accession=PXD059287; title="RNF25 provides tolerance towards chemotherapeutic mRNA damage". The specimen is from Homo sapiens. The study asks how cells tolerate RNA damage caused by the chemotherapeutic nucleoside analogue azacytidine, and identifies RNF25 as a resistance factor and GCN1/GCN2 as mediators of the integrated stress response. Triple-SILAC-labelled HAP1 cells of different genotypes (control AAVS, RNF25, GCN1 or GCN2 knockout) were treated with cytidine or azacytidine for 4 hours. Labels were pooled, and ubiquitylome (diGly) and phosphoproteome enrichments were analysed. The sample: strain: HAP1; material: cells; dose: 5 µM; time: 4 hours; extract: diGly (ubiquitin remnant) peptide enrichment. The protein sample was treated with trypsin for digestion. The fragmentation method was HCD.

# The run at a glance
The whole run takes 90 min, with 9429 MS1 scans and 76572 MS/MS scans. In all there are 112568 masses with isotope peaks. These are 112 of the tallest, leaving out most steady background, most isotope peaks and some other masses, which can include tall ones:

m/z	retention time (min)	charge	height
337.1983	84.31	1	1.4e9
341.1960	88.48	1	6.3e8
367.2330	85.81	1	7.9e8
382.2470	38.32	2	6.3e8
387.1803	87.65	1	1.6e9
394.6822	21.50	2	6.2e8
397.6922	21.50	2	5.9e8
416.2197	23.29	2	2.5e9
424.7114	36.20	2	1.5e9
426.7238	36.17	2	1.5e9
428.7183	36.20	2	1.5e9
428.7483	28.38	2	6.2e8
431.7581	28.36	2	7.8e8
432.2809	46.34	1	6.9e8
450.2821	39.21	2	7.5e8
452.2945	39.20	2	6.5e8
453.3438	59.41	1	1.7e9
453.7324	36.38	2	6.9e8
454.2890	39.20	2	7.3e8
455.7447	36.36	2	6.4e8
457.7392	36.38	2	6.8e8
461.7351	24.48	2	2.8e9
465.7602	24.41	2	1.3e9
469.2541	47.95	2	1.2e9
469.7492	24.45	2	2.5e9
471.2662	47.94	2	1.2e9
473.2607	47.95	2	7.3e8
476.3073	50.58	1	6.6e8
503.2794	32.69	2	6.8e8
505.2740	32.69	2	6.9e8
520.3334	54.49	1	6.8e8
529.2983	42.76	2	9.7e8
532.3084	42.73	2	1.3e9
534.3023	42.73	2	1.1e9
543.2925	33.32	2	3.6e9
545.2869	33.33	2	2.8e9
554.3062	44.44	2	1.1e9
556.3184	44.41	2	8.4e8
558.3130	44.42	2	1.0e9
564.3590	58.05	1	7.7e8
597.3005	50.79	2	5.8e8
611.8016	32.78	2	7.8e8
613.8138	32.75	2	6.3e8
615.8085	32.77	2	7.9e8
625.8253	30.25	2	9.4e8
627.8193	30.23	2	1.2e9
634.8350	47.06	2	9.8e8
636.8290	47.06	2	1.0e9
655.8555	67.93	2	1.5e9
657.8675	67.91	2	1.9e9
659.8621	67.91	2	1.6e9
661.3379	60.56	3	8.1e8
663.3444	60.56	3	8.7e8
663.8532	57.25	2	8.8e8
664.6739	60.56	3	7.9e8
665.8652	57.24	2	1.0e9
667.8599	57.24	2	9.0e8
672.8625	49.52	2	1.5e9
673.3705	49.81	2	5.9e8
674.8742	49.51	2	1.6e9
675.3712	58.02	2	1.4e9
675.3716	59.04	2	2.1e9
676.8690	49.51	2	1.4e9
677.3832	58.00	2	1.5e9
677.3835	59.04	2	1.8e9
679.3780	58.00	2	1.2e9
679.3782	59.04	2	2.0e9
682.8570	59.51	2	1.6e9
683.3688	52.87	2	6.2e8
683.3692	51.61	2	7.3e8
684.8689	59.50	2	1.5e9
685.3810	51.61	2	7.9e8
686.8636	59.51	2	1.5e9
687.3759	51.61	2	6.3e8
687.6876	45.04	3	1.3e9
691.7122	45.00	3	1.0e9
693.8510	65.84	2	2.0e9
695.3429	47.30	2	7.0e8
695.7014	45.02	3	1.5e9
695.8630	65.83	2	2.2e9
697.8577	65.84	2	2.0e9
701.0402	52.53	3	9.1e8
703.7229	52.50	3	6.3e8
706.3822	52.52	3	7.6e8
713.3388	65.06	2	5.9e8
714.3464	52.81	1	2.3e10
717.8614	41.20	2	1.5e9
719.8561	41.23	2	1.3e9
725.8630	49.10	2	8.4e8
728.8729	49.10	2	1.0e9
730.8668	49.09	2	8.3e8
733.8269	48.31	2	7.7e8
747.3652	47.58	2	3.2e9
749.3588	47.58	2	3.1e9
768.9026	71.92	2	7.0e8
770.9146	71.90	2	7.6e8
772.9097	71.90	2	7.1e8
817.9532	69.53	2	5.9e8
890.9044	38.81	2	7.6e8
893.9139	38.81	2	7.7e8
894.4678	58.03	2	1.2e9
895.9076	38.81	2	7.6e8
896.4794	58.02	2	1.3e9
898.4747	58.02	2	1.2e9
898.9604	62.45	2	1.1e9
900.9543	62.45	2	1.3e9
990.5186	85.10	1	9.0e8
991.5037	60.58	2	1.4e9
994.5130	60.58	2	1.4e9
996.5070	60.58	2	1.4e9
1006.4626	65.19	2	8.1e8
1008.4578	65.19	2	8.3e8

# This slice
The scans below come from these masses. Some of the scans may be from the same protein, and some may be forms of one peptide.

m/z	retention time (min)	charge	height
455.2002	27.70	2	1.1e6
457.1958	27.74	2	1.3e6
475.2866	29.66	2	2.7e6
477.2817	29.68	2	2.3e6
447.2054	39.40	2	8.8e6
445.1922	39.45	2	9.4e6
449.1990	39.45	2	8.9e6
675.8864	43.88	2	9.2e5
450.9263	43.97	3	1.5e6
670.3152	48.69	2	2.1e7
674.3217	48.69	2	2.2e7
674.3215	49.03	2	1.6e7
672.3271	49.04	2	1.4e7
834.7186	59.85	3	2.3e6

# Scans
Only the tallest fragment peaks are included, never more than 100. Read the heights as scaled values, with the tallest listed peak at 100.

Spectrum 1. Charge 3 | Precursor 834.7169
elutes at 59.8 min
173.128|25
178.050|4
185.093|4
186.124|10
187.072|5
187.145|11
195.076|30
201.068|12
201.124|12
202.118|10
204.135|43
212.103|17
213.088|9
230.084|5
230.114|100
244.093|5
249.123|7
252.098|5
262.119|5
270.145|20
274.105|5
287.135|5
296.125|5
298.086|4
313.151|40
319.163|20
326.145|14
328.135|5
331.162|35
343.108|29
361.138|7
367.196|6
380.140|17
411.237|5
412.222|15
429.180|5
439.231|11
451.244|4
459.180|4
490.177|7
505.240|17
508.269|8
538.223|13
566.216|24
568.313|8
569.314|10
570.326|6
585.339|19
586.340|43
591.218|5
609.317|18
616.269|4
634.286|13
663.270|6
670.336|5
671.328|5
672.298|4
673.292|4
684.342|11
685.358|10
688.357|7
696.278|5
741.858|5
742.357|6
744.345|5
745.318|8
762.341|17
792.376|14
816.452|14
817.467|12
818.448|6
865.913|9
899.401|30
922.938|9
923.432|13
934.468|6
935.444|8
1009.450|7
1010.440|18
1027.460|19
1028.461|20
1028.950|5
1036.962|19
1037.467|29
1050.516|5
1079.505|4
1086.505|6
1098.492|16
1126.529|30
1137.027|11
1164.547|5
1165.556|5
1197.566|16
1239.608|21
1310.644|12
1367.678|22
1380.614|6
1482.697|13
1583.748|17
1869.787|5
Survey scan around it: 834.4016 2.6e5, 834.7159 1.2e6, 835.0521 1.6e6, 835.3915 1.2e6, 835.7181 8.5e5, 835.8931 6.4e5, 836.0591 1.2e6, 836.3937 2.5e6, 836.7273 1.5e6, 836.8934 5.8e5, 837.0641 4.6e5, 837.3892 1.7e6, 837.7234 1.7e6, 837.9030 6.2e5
Top hit: TQTVC[+125.0477]NFTDGALVQHQEWDGK (prob. 90%)
Ions assigned: 230.11 b2 | 204.14 y2 | 313.15 b3-H2O | 331.16 b3 | 899.40 y7 | 1126.53 y9 | 1037.47 y17++ isotope | 343.11 int(C[+125.0477]N) | 173.13 int(TV-CO) | 1367.68 y12 | 1239.61 y10 | 1028.46 y17-NH3++ | 319.16 y3 | 1036.96 y17++ | 1027.46 y8 | 1010.44 y8-NH3 | 505.24 y4 | 1583.75 y14 | 212.10 b2-H2O | 762.34 y6 | 412.22 b4-H2O | 792.38 y14++ | 634.29 y5 | 1482.70 y13 | 923.43 y16++ isotope | 1310.64 y11 | 201.12 int(TV) | 684.34 y12++ | 1137.03 y19++ | 186.12 y2-H2O | 202.12 a2 | 865.91 y15++ | 922.94 y16++ | 213.09 b2-NH3 | 745.32 y6-NH3 | 1009.45 y8-H2O | 490.18 int(C[+125.0477]NF) | 249.12 int(FT) | 742.36 y13++ isotope | 1086.51 y18++ | 274.11 int(TDG) | 741.86 y13++ | 429.18 int(TVC[+125.0477]) | 244.09 int(DGA) | 262.12 int(NF) | 328.14 int(VC[+125.0477]) | 616.27 y5-H2O

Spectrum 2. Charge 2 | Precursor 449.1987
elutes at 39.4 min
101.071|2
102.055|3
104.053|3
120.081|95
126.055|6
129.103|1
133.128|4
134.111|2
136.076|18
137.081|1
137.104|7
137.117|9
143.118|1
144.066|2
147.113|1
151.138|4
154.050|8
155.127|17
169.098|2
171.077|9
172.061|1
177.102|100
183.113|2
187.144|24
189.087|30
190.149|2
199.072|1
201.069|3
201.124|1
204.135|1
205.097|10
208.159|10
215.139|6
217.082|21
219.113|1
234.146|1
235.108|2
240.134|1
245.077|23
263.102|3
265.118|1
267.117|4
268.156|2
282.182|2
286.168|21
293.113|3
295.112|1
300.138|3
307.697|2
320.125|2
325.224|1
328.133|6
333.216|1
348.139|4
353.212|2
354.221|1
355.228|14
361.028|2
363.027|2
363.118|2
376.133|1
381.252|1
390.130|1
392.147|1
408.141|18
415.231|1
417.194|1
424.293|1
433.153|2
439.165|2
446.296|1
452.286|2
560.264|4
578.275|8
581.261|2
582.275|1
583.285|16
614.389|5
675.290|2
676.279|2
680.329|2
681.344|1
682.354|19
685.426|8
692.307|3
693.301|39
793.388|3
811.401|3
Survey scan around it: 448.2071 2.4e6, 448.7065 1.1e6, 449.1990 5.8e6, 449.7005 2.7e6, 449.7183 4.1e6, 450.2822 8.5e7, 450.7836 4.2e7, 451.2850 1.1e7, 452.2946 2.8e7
Top hit: GFDEYMK(+8.01) (prob. 90%)
Ions assigned: 177.10 a2 | 120.08 imm(F) | 693.30 y5 | 245.08 int(DE) | 217.08 int(DE-CO) | 286.17 y2 | 136.08 imm(Y) | 408.14 int(DEY) | 155.13 y1 | 205.10 b2 | 137.12 y1-H2O | 578.28 y4 | 267.12 int(YM-CO) | 560.26 y4-H2O | 104.05 imm(M) | 263.10 int(FD) | 102.06 imm(E) | 293.11 int(EY) | 675.29 y5-H2O | 320.13 b3 | 235.11 int(FD-CO) | 268.16 y2-H2O | 676.28 y5-NH3 | 265.12 int(EY-CO) | 390.13 int(DEY-H2O) | 137.08 imm(Y) isotope | 392.15 int(FDE) | 295.11 int(YM)

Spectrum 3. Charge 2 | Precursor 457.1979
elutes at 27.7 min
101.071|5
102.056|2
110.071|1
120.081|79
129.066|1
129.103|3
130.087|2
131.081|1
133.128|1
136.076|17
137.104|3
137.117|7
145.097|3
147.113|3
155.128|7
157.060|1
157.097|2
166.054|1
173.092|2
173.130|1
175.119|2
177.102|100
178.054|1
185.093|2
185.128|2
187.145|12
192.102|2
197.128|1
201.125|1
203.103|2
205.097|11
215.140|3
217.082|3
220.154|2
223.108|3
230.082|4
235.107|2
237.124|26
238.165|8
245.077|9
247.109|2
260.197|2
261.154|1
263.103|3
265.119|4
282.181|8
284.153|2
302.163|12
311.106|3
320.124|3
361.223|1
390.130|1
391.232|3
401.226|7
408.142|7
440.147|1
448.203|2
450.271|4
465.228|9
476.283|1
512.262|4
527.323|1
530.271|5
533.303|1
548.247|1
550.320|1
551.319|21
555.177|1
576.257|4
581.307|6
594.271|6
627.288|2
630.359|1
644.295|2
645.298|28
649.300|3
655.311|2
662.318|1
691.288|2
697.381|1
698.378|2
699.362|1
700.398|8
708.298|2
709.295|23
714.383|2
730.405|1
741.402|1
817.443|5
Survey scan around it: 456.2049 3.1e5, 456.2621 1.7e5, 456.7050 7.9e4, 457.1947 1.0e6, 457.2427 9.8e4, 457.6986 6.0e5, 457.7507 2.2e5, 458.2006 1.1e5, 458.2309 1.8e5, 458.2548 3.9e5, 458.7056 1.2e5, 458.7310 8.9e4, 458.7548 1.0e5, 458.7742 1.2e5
Against scan 2, the neutral mass is about 16.00 Da heavier. Recurring here: that scan's b2, b3 and y1. Moved by the same mass: that scan's y2 to 302.16, y4 to 594.27, y5 to 709.30.
Top hit: GFDEYM(+15.99)K(+8.01) (prob. 99%)
Ions assigned: 177.10 a2 | 120.08 imm(F) | 645.30 y5-CH4SO | 709.30 y5 | 136.08 imm(Y) | 302.16 y2 | 205.10 b2 | 465.23 y3 | 245.08 int(DE) | 238.17 y2-CH4SO | 137.12 y1-H2O | 408.14 int(DEY) | 155.13 y1 | 401.23 y3-CH4SO | 594.27 y4 | 530.27 y4-CH4SO | 576.26 y4-H2O | 263.10 int(FD) | 311.11 int(YM(+15.99)) | 320.12 b3 | 217.08 int(DE-CO) | 235.11 int(FD-CO) | 691.29 y5-H2O | 284.15 y2-H2O | 102.06 imm(E) | 448.20 y3-NH3 | 555.18 int(DEYM(+15.99)) | 440.15 int(EYM(+15.99)) | 390.13 int(DEY-H2O)

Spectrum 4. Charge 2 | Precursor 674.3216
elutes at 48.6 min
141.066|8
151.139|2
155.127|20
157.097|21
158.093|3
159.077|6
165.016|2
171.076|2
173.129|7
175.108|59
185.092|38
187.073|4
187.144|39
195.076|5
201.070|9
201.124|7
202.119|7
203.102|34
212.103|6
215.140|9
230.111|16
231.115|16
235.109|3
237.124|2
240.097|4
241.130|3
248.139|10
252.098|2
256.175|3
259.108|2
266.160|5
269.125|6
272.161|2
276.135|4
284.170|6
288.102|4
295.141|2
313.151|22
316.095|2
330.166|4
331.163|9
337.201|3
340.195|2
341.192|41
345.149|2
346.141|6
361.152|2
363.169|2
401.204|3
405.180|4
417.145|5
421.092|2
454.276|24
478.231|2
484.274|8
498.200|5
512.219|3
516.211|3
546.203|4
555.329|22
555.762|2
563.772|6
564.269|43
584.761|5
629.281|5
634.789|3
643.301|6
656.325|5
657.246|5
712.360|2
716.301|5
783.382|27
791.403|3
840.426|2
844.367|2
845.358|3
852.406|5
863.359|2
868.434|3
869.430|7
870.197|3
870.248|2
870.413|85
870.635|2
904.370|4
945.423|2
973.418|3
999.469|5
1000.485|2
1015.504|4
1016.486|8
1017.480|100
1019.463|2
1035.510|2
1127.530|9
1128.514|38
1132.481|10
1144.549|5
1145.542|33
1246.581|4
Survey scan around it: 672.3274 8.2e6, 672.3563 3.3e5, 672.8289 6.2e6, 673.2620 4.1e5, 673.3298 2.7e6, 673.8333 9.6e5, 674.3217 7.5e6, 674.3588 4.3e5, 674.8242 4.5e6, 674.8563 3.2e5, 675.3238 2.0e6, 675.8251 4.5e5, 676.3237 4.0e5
Top hit: TTQFSC[+125.0477]TLGEK[+8.0142] (prob. 90%)
Ions assigned: 1017.48 y8 | 870.41 y7 | 175.11 a2 | 564.27 y9-H2O++ | 341.19 y3 | 187.14 int(TL-CO) | 185.09 b2-H2O | 1128.51 y9-NH3 | 203.10 b2 | 1145.54 y9 | 783.38 y6 | 454.28 y4 | 313.15 b3-H2O | 555.33 y5 | 155.13 y1 | 248.14 int(QF-CO) | 215.14 int(TL) | 331.16 b3 | 1127.53 y9-H2O | 284.17 y2 | 159.08 int(GE-CO) | 852.41 y7-H2O | 266.16 y2-H2O | 999.47 y8-H2O | 417.15 int(SC[+125.0477]T) | 288.10 int(SC[+125.0477]-CO) | 276.14 int(QF) | 1246.58 y10 | 187.07 int(GE) | 235.11 int(FS) | 401.20 int(TLGE) | 478.23 b4 | 316.10 int(SC[+125.0477]) | 272.16 int(TLG) | 363.17 int(QFS)

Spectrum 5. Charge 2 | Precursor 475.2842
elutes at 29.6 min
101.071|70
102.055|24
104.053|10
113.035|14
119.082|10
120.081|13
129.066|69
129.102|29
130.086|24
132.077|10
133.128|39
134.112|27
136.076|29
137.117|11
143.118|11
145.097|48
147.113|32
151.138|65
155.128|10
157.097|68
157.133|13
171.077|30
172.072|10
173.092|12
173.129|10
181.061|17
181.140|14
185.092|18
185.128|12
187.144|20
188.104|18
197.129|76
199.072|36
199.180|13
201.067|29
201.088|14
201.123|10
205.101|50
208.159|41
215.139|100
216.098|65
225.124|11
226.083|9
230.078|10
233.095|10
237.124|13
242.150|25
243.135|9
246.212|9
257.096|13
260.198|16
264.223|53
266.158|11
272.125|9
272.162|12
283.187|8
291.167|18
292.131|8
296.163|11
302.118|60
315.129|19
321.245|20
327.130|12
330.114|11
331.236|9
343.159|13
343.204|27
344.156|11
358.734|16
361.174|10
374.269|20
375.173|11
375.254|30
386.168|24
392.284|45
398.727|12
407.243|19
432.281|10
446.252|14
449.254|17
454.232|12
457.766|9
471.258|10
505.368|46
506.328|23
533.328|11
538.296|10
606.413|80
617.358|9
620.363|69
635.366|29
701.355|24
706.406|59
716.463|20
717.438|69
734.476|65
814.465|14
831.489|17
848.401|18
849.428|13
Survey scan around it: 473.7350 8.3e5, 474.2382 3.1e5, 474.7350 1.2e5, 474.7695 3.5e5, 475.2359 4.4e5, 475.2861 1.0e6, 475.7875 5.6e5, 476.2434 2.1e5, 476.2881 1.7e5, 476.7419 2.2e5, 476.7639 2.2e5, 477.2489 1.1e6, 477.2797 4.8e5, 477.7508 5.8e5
Top hit: TNQTLQLK(+4.03) (prob. 99%)
Ions assigned: 606.41 y5 | 101.07 imm(Q) | 717.44 y6-NH3 | 734.48 y6 | 216.10 b2 | 151.14 y1 | 264.22 y2 | 505.37 y4 | 392.28 y3 | 133.13 y1-H2O | 199.07 b2-NH3 | 375.25 y3-NH3 | 134.11 y1-NH3 | 374.27 y3-H2O | 716.46 y6-H2O | 188.10 a2 | 831.49 y7-NH3 | 358.73 y6-H2O++ | 327.13 b3-NH3 | 344.16 b3 | 471.26 int(QTLQ) | 246.21 y2-H2O

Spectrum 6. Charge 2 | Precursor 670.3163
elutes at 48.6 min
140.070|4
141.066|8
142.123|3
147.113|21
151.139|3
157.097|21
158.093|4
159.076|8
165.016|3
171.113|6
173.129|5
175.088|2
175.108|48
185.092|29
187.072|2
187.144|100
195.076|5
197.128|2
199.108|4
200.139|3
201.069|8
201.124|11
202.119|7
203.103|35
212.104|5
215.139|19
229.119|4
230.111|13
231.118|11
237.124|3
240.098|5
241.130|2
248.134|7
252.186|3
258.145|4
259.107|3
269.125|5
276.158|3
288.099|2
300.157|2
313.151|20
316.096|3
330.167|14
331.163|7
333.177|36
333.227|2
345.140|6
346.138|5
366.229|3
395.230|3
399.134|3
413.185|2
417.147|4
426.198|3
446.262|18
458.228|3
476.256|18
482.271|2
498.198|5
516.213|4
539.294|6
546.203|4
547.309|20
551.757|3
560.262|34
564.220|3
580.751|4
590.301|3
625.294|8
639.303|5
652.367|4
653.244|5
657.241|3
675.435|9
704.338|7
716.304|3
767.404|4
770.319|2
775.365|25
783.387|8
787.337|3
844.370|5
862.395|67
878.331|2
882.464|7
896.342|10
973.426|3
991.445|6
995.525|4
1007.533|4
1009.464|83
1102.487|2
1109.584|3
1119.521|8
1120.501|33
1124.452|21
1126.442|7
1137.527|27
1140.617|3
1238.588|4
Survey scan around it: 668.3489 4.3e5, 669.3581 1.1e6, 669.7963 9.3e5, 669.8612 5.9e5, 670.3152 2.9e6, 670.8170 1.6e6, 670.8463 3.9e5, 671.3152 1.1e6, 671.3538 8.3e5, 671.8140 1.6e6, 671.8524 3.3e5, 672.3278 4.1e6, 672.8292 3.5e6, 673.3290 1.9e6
Against scan 4, the neutral mass is about 8.01 Da lighter. Recurring here: that scan's b2 and b3. Moved by the same mass: scan 4's y1 to 147.11, y2 to 276.16, y3 to 333.18, y4 to 446.26, y5 to 547.31.
Top hit: TTQFSC[+125.0477]TLGEK (prob. 90%)
Ions assigned: 187.14 int(TL-CO) | 1009.46 y8 | 862.40 y7 | 175.11 a2 | 333.18 y3 | 203.10 b2 | 560.26 y9-H2O++ | 1120.50 y9-NH3 | 185.09 b2-H2O | 1137.53 y9 | 775.37 y6 | 147.11 y1 | 313.15 b3-H2O | 547.31 y5 | 215.14 int(TL) | 446.26 y4 | 1119.52 y9-H2O | 159.08 int(GE-CO) | 331.16 b3 | 171.11 int(LG) | 991.45 y8-H2O | 417.15 int(SC[+125.0477]T) | 1238.59 y10 | 258.15 y2-H2O | 399.13 int(SC[+125.0477]T-H2O) | 276.16 y2 | 316.10 int(SC[+125.0477]) | 197.13 int(TL-H2O) | 300.16 int(LGE) | 187.07 int(GE)

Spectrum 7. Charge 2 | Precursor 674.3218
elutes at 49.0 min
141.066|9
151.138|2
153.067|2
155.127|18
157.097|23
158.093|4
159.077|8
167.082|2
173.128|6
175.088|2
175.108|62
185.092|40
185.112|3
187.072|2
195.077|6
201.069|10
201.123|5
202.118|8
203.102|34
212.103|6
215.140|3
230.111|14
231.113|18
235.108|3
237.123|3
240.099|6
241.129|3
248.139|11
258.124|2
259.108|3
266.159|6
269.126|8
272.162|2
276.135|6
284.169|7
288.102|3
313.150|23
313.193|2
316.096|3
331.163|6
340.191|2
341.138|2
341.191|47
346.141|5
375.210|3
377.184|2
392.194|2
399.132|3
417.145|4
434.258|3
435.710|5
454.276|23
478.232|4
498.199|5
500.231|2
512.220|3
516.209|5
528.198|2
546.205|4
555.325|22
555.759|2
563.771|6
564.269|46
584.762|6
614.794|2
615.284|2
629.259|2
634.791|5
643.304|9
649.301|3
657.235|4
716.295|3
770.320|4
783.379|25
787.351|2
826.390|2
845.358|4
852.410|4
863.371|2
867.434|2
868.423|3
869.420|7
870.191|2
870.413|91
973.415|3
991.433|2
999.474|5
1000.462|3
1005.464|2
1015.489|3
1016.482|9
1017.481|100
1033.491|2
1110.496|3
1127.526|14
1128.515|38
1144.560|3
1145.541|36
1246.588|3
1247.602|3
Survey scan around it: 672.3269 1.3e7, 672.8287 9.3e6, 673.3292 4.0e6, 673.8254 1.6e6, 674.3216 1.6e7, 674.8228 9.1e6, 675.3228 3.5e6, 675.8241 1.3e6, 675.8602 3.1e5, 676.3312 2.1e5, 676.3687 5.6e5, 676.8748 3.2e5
The same precursor as scan 4 and at about the same time. Shared peaks include scan 4's y3, y4, y5, y6, y7, y8, y9 and y10.
Top hit: TTQFSC[+125.0477]TLGEK[+8.0142] (prob. 90%)
Ions assigned: 1017.48 y8 | 870.41 y7 | 175.11 a2 | 341.19 y3 | 564.27 y9-H2O++ | 185.09 b2-H2O | 1128.52 y9-NH3 | 1145.54 y9 | 203.10 b2 | 783.38 y6 | 454.28 y4 | 313.15 b3-H2O | 555.33 y5 | 155.13 y1 | 1127.53 y9-H2O | 248.14 int(QF-CO) | 159.08 int(GE-CO) | 284.17 y2 | 331.16 b3 | 276.14 int(QF) | 266.16 y2-H2O | 999.47 y8-H2O | 435.71 y7++ | 417.15 int(SC[+125.0477]T) | 852.41 y7-H2O | 478.23 b4 | 399.13 int(SC[+125.0477]T-H2O) | 316.10 int(SC[+125.0477]) | 1000.46 y8-NH3 | 1246.59 y10 | 215.14 int(TL) | 235.11 int(FS) | 288.10 int(SC[+125.0477]-CO) | 614.79 y10-H2O++ | 392.19 y6++ | 187.07 int(GE) | 615.28 y10-NH3++ | 377.18 int(TQF) | 272.16 int(TLG)

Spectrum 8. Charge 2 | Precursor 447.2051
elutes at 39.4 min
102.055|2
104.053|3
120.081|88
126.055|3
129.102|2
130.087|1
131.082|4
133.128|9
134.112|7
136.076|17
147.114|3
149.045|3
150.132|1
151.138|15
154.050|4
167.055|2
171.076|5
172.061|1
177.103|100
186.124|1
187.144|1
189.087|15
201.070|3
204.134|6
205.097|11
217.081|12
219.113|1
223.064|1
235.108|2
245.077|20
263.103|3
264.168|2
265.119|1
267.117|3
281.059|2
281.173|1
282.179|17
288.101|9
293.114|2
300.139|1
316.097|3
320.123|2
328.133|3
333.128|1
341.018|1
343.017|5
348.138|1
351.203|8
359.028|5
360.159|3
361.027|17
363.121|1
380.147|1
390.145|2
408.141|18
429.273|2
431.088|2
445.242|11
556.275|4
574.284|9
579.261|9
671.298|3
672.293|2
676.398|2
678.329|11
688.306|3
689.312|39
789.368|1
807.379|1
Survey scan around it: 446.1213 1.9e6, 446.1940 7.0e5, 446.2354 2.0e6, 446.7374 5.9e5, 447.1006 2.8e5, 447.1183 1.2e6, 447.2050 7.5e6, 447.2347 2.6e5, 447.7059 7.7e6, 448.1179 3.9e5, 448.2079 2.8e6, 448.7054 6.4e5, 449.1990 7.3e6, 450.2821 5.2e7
Against scan 2, this peptide measures about 3.99 Da lighter. Shared peaks include scan 2's b2 and b3. Shifted by that mass: that scan's y1 to 151.14, y2 to 282.18, y4 to 574.28, y5 to 689.31.
Top hit: GFDEYMK(+4.03) (prob. 99%)
Ions assigned: 177.10 a2 | 120.08 imm(F) | 689.31 y5 | 245.08 int(DE) | 408.14 int(DEY) | 282.18 y2 | 136.08 imm(Y) | 151.14 y1 | 217.08 int(DE-CO) | 205.10 b2 | 445.24 y3 | 133.13 y1-H2O | 574.28 y4 | 134.11 y1-NH3 | 556.28 y4-H2O | 104.05 imm(M) | 263.10 int(FD) | 671.30 y5-H2O | 293.11 int(EY) | 264.17 y2-H2O | 102.06 imm(E) | 320.12 b3 | 235.11 int(FD-CO) | 265.12 int(EY-CO)

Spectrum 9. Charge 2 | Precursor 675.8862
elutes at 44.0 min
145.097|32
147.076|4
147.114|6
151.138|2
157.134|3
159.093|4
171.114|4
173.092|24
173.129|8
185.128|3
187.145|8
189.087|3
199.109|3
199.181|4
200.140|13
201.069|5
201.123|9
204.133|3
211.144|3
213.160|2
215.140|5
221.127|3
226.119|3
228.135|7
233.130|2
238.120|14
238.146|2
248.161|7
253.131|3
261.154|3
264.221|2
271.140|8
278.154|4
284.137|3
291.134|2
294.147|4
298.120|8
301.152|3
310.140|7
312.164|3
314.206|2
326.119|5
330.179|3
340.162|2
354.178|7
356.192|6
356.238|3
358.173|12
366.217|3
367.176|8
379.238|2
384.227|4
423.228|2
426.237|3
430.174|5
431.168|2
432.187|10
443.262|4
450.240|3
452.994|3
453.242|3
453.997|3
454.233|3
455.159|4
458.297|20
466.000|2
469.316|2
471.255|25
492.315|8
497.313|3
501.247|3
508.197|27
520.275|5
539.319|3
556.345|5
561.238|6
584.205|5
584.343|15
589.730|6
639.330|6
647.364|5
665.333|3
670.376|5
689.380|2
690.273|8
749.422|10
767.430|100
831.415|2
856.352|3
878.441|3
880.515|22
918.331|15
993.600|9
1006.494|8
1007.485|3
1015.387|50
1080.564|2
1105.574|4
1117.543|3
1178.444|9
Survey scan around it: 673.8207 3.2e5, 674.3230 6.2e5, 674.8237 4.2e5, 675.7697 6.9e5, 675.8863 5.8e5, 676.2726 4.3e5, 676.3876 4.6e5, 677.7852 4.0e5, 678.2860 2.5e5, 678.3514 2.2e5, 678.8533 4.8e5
Top hit: DK(+114.04)IIPPDPITK (prob. 99%)
Ions assigned: 767.43 y7 | 471.26 b3 | 880.52 y8 | 458.30 y4 | 584.34 b4 | 358.17 b2 | 749.42 y7-H2O | 993.60 y9 | 248.16 y2 | 310.14 int(PPD) | 147.11 y1 | 670.38 y6 | 556.35 a4 | 520.28 int(PPDPI) | 443.26 a3 | 453.24 b3-H2O | 330.18 a2 | 454.23 b3-NH3 | 340.16 b2-H2O | 469.32 int(K(+114.04)II)

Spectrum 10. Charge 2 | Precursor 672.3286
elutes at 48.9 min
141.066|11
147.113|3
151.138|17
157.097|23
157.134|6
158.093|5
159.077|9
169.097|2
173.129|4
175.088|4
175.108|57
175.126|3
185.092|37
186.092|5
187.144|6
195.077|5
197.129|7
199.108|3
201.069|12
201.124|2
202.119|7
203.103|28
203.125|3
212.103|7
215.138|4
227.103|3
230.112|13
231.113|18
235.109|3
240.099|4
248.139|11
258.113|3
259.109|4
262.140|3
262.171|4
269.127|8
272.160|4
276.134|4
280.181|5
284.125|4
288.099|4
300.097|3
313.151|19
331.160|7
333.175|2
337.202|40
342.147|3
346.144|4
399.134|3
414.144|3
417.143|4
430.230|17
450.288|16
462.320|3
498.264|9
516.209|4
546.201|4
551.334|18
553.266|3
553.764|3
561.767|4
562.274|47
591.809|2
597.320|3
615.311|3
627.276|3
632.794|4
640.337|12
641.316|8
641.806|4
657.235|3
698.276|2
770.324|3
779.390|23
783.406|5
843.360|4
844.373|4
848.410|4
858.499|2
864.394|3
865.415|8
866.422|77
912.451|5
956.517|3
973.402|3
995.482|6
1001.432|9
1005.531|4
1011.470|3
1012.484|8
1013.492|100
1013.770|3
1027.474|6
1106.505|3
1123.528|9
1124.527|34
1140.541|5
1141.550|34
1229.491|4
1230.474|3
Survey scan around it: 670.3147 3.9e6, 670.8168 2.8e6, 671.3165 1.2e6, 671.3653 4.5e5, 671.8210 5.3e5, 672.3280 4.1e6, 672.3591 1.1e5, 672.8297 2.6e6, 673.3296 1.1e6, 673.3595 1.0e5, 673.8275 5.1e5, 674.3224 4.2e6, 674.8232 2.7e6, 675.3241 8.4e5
Against scan 6, this peptide measures about 4.02 Da heavier. Shared peaks include that scan's b2 and b3. Moved by the same mass: that scan's y1 to 151.14, y2 to 280.18, y3 to 337.20, y4 to 450.29, y5 to 551.33.
Top hit: TTQFSC[+125.0477]TLGEK[+4.0251] (prob. 90%)
Ions assigned: 1013.49 y8 | 866.42 y7 | 175.11 a2 | 562.27 y9-H2O++ | 337.20 y3 | 185.09 b2-H2O | 1124.53 y9-NH3 | 1141.55 y9 | 203.10 b2 | 779.39 y6 | 313.15 b3-H2O | 551.33 y5 | 151.14 y1 | 450.29 y4 | 230.11 int(TQ) | 248.14 int(QF-CO) | 331.16 b3 | 197.13 int(TL-H2O) | 212.10 int(TQ-H2O) | 202.12 int(TQ-CO) | 187.14 int(TL-CO) | 995.48 y8-H2O | 280.18 y2 | 262.17 y2-H2O | 272.16 int(TLG) | 417.14 int(SC[+125.0477]T) | 848.41 y7-H2O | 215.14 int(TL) | 276.13 int(QF) | 399.13 int(SC[+125.0477]T-H2O) | 235.11 int(FS)

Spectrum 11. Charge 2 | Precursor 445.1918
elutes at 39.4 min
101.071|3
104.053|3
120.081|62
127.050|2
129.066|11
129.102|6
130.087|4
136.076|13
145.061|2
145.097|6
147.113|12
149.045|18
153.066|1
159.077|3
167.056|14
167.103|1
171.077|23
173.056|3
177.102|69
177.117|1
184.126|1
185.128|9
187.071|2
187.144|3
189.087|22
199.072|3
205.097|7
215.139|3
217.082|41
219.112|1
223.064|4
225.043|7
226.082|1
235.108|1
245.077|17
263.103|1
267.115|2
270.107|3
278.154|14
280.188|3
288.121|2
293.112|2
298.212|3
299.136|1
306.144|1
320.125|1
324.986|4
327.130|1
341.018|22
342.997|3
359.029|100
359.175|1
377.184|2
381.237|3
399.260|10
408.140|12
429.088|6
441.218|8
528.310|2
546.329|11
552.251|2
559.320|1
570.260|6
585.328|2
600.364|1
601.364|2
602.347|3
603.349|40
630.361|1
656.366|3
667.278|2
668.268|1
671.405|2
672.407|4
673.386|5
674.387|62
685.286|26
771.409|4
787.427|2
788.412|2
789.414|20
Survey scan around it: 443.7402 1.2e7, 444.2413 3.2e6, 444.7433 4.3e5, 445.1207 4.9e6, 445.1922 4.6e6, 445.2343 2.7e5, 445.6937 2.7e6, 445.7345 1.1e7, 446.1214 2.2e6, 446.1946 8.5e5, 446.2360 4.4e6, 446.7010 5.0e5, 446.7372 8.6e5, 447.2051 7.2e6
Against scan 8, this peptide measures about 4.03 Da lighter. The peaks in common include scan 8's b2 and b3. Shifted by that mass: scan 8's y1 to 147.11, y2 to 278.15, y3 to 441.22, y4 to 570.26, y5 to 685.29.
Top hit: GFDEYMK (prob. 99%)
Ions assigned: 177.10 a2 | 120.08 imm(F) | 685.29 y5 | 278.15 y2 | 136.08 imm(Y) | 408.14 int(DEY) | 147.11 y1 | 441.22 y3 | 205.10 b2 | 129.10 y1-H2O | 570.26 y4 | 130.09 y1-NH3 | 104.05 imm(M) | 552.25 y4-H2O | 667.28 y5-H2O | 320.13 b3

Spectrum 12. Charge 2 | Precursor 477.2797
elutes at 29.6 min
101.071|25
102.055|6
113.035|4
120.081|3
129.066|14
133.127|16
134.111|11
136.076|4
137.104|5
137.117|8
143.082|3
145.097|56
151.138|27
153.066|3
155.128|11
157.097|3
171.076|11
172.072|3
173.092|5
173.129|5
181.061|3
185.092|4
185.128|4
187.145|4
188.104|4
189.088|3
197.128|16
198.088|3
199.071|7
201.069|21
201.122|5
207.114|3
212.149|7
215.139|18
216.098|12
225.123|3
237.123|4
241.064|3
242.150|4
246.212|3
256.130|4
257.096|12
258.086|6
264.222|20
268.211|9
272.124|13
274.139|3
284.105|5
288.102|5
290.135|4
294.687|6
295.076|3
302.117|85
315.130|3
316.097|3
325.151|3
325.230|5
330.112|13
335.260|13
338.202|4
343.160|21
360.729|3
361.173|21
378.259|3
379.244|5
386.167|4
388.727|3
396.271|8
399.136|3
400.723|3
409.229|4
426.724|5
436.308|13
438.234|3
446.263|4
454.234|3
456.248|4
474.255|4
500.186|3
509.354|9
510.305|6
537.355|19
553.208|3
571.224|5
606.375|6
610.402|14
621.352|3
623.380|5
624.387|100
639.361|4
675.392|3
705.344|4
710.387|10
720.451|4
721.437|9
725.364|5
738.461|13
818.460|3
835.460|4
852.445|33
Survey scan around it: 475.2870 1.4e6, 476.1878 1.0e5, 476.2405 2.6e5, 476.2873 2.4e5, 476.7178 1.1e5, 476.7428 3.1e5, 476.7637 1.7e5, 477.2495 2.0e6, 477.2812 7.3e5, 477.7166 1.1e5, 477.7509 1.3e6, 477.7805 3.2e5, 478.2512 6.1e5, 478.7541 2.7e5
Relative to scan 5, this peptide measures about 3.99 Da heavier. Recurring here: that scan's b2. Shifted by that mass: scan 5's y1 to 155.13, y2 to 268.21, y3 to 396.27, y4 to 509.35, y5 to 610.40.
Top hit: TNQTLQLK(+8.01) (prob. 90%)
Ions assigned: 101.07 imm(Q) | 610.40 y5 | 738.46 y6 | 216.10 b2 | 155.13 y1 | 509.35 y4 | 268.21 y2 | 721.44 y6-NH3 | 137.12 y1-H2O | 396.27 y3 | 199.07 b2-NH3 | 379.24 y3-NH3 | 720.45 y6-H2O | 188.10 a2 | 360.73 y6-H2O++ | 198.09 b2-H2O | 378.26 y3-H2O

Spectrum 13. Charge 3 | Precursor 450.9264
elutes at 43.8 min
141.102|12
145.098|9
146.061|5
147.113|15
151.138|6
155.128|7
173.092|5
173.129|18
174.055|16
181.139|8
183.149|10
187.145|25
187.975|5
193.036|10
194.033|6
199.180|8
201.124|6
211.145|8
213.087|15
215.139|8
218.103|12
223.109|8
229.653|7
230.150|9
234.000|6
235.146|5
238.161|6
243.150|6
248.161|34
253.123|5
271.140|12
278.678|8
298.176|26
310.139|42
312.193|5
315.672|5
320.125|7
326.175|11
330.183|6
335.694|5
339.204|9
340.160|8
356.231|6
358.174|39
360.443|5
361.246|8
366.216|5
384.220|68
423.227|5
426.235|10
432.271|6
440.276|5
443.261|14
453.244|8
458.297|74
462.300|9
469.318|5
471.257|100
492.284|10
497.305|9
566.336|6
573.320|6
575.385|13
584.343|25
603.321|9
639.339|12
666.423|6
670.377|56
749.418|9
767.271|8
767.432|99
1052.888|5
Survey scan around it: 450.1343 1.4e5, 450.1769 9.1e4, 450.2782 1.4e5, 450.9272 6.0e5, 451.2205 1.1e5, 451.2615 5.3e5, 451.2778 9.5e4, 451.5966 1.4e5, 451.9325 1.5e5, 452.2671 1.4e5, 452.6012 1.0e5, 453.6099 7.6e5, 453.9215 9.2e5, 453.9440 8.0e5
The same neutral mass as scan 9, in a different charge state and at about the same time. Shared peaks include scan 9's b2, b3, b4, y1, y2, y4, y6 and y7.
Top hit: DK(+114.04)IIPPDPITK (prob. 99%)
Ions assigned: 471.26 b3 | 767.43 y7 | 458.30 y4 | 384.22 y7++ | 670.38 y6 | 310.14 int(PPD) | 358.17 b2 | 248.16 y2 | 584.34 b4 | 187.15 int(IT-CO) | 147.11 y1 | 213.09 int(PD) | 443.26 a3 | 326.18 int(DPI) | 183.15 int(IP-CO) | 230.15 y2-H2O | 497.31 y9++ | 749.42 y7-H2O | 211.15 int(IP) | 215.14 int(IT) | 453.24 b3-H2O | 340.16 b2-H2O | 361.25 y3 | 229.65 y4++ | 573.32 y5 | 356.23 int(K(+114.04)I) | 566.34 b4-H2O | 423.23 int(IPPD) | 312.19 int(PIT) | 469.32 int(K(+114.04)II) | 335.69 y6++

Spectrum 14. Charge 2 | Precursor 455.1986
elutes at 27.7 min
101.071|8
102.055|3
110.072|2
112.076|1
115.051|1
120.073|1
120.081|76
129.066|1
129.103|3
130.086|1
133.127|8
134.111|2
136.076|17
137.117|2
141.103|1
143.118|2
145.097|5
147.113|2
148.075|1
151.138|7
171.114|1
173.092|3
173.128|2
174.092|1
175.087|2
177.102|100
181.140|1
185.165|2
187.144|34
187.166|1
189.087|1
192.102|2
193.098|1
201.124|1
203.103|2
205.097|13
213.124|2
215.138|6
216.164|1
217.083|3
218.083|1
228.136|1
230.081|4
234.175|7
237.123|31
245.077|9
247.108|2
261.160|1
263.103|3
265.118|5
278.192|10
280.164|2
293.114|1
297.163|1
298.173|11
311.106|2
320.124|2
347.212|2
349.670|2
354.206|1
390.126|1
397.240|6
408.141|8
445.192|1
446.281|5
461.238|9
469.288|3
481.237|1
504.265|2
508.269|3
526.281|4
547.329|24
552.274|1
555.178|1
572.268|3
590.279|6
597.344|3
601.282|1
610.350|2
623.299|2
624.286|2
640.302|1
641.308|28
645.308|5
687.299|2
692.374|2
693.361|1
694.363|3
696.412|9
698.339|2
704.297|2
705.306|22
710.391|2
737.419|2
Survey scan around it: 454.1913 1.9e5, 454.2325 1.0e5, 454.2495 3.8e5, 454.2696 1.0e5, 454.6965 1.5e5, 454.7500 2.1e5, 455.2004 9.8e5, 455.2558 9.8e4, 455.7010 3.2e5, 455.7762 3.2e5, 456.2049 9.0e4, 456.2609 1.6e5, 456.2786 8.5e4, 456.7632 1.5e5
Against scan 8, the neutral mass is about 15.99 Da heavier. Recurring here: scan 8's b2, b3 and y1. Shifted by that mass: scan 8's y2 to 298.17, y3 to 461.24, y4 to 590.28, y5 to 705.31.
Top hit: GFDEYM(+15.99)K(+4.03) (prob. 90%)
Ions assigned: 177.10 a2 | 120.08 imm(F) | 641.31 y5-CH4SO | 705.31 y5 | 136.08 imm(Y) | 205.10 b2 | 298.17 y2 | 245.08 int(DE) | 461.24 y3 | 133.13 y1-H2O | 408.14 int(DEY) | 234.18 y2-CH4SO | 151.14 y1 | 397.24 y3-CH4SO | 590.28 y4 | 265.12 int(EY-CO) | 526.28 y4-CH4SO | 102.06 imm(E) | 217.08 int(DE-CO) | 572.27 y4-H2O | 263.10 int(FD) | 311.11 int(YM(+15.99)) | 687.30 y5-H2O | 320.12 b3 | 280.16 y2-H2O | 134.11 y1-NH3 | 555.18 int(DEYM(+15.99)) | 390.13 int(DEY-H2O) | 293.11 int(EY)

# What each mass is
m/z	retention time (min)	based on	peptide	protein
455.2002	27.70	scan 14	GFDEYM(+15.99)K(+4.03)	FABP5
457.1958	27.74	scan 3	GFDEYM(+15.99)K(+8.01)	FABP5
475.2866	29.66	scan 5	TNQTLQLK(+4.03)	MED14
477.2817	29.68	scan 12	TNQTLQLK(+8.01)	MED14
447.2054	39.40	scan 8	GFDEYMK(+4.03)	FABP5
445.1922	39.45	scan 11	GFDEYMK	FABP5
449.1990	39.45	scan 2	GFDEYMK(+8.01)	FABP5
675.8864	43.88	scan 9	DK(+114.04)IIPPDPITK	MED14
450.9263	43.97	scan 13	DK(+114.04)IIPPDPITK	MED14
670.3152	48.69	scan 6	TTQFSC[+125.0477]TLGEK	FABP5
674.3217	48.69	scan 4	TTQFSC[+125.0477]TLGEK[+8.0142]	FABP5
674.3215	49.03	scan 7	TTQFSC[+125.0477]TLGEK[+8.0142]	FABP5
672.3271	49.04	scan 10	TTQFSC[+125.0477]TLGEK[+4.0251]	FABP5
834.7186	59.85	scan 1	TQTVC[+125.0477]NFTDGALVQHQEWDGK	FABP5 (or a close relative)

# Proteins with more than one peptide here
- Scans 1, 2, 3, 4, 6, 7, 8, 10, 11 and 14: 3 peptides of Fatty acid-binding protein 5 (FABP5, Q01469). These scans cover residues 18-24, 62-72 and 83-103 of its 135 residues. 1 of the peptides could also come from a close relative.
- Scans 5, 9, 12 and 13: 2 peptides of Mediator of RNA polymerase II transcription subunit 14 (MED14, O60244). These scans cover residues 175-185 and 1257-1264 of its 1454 residues.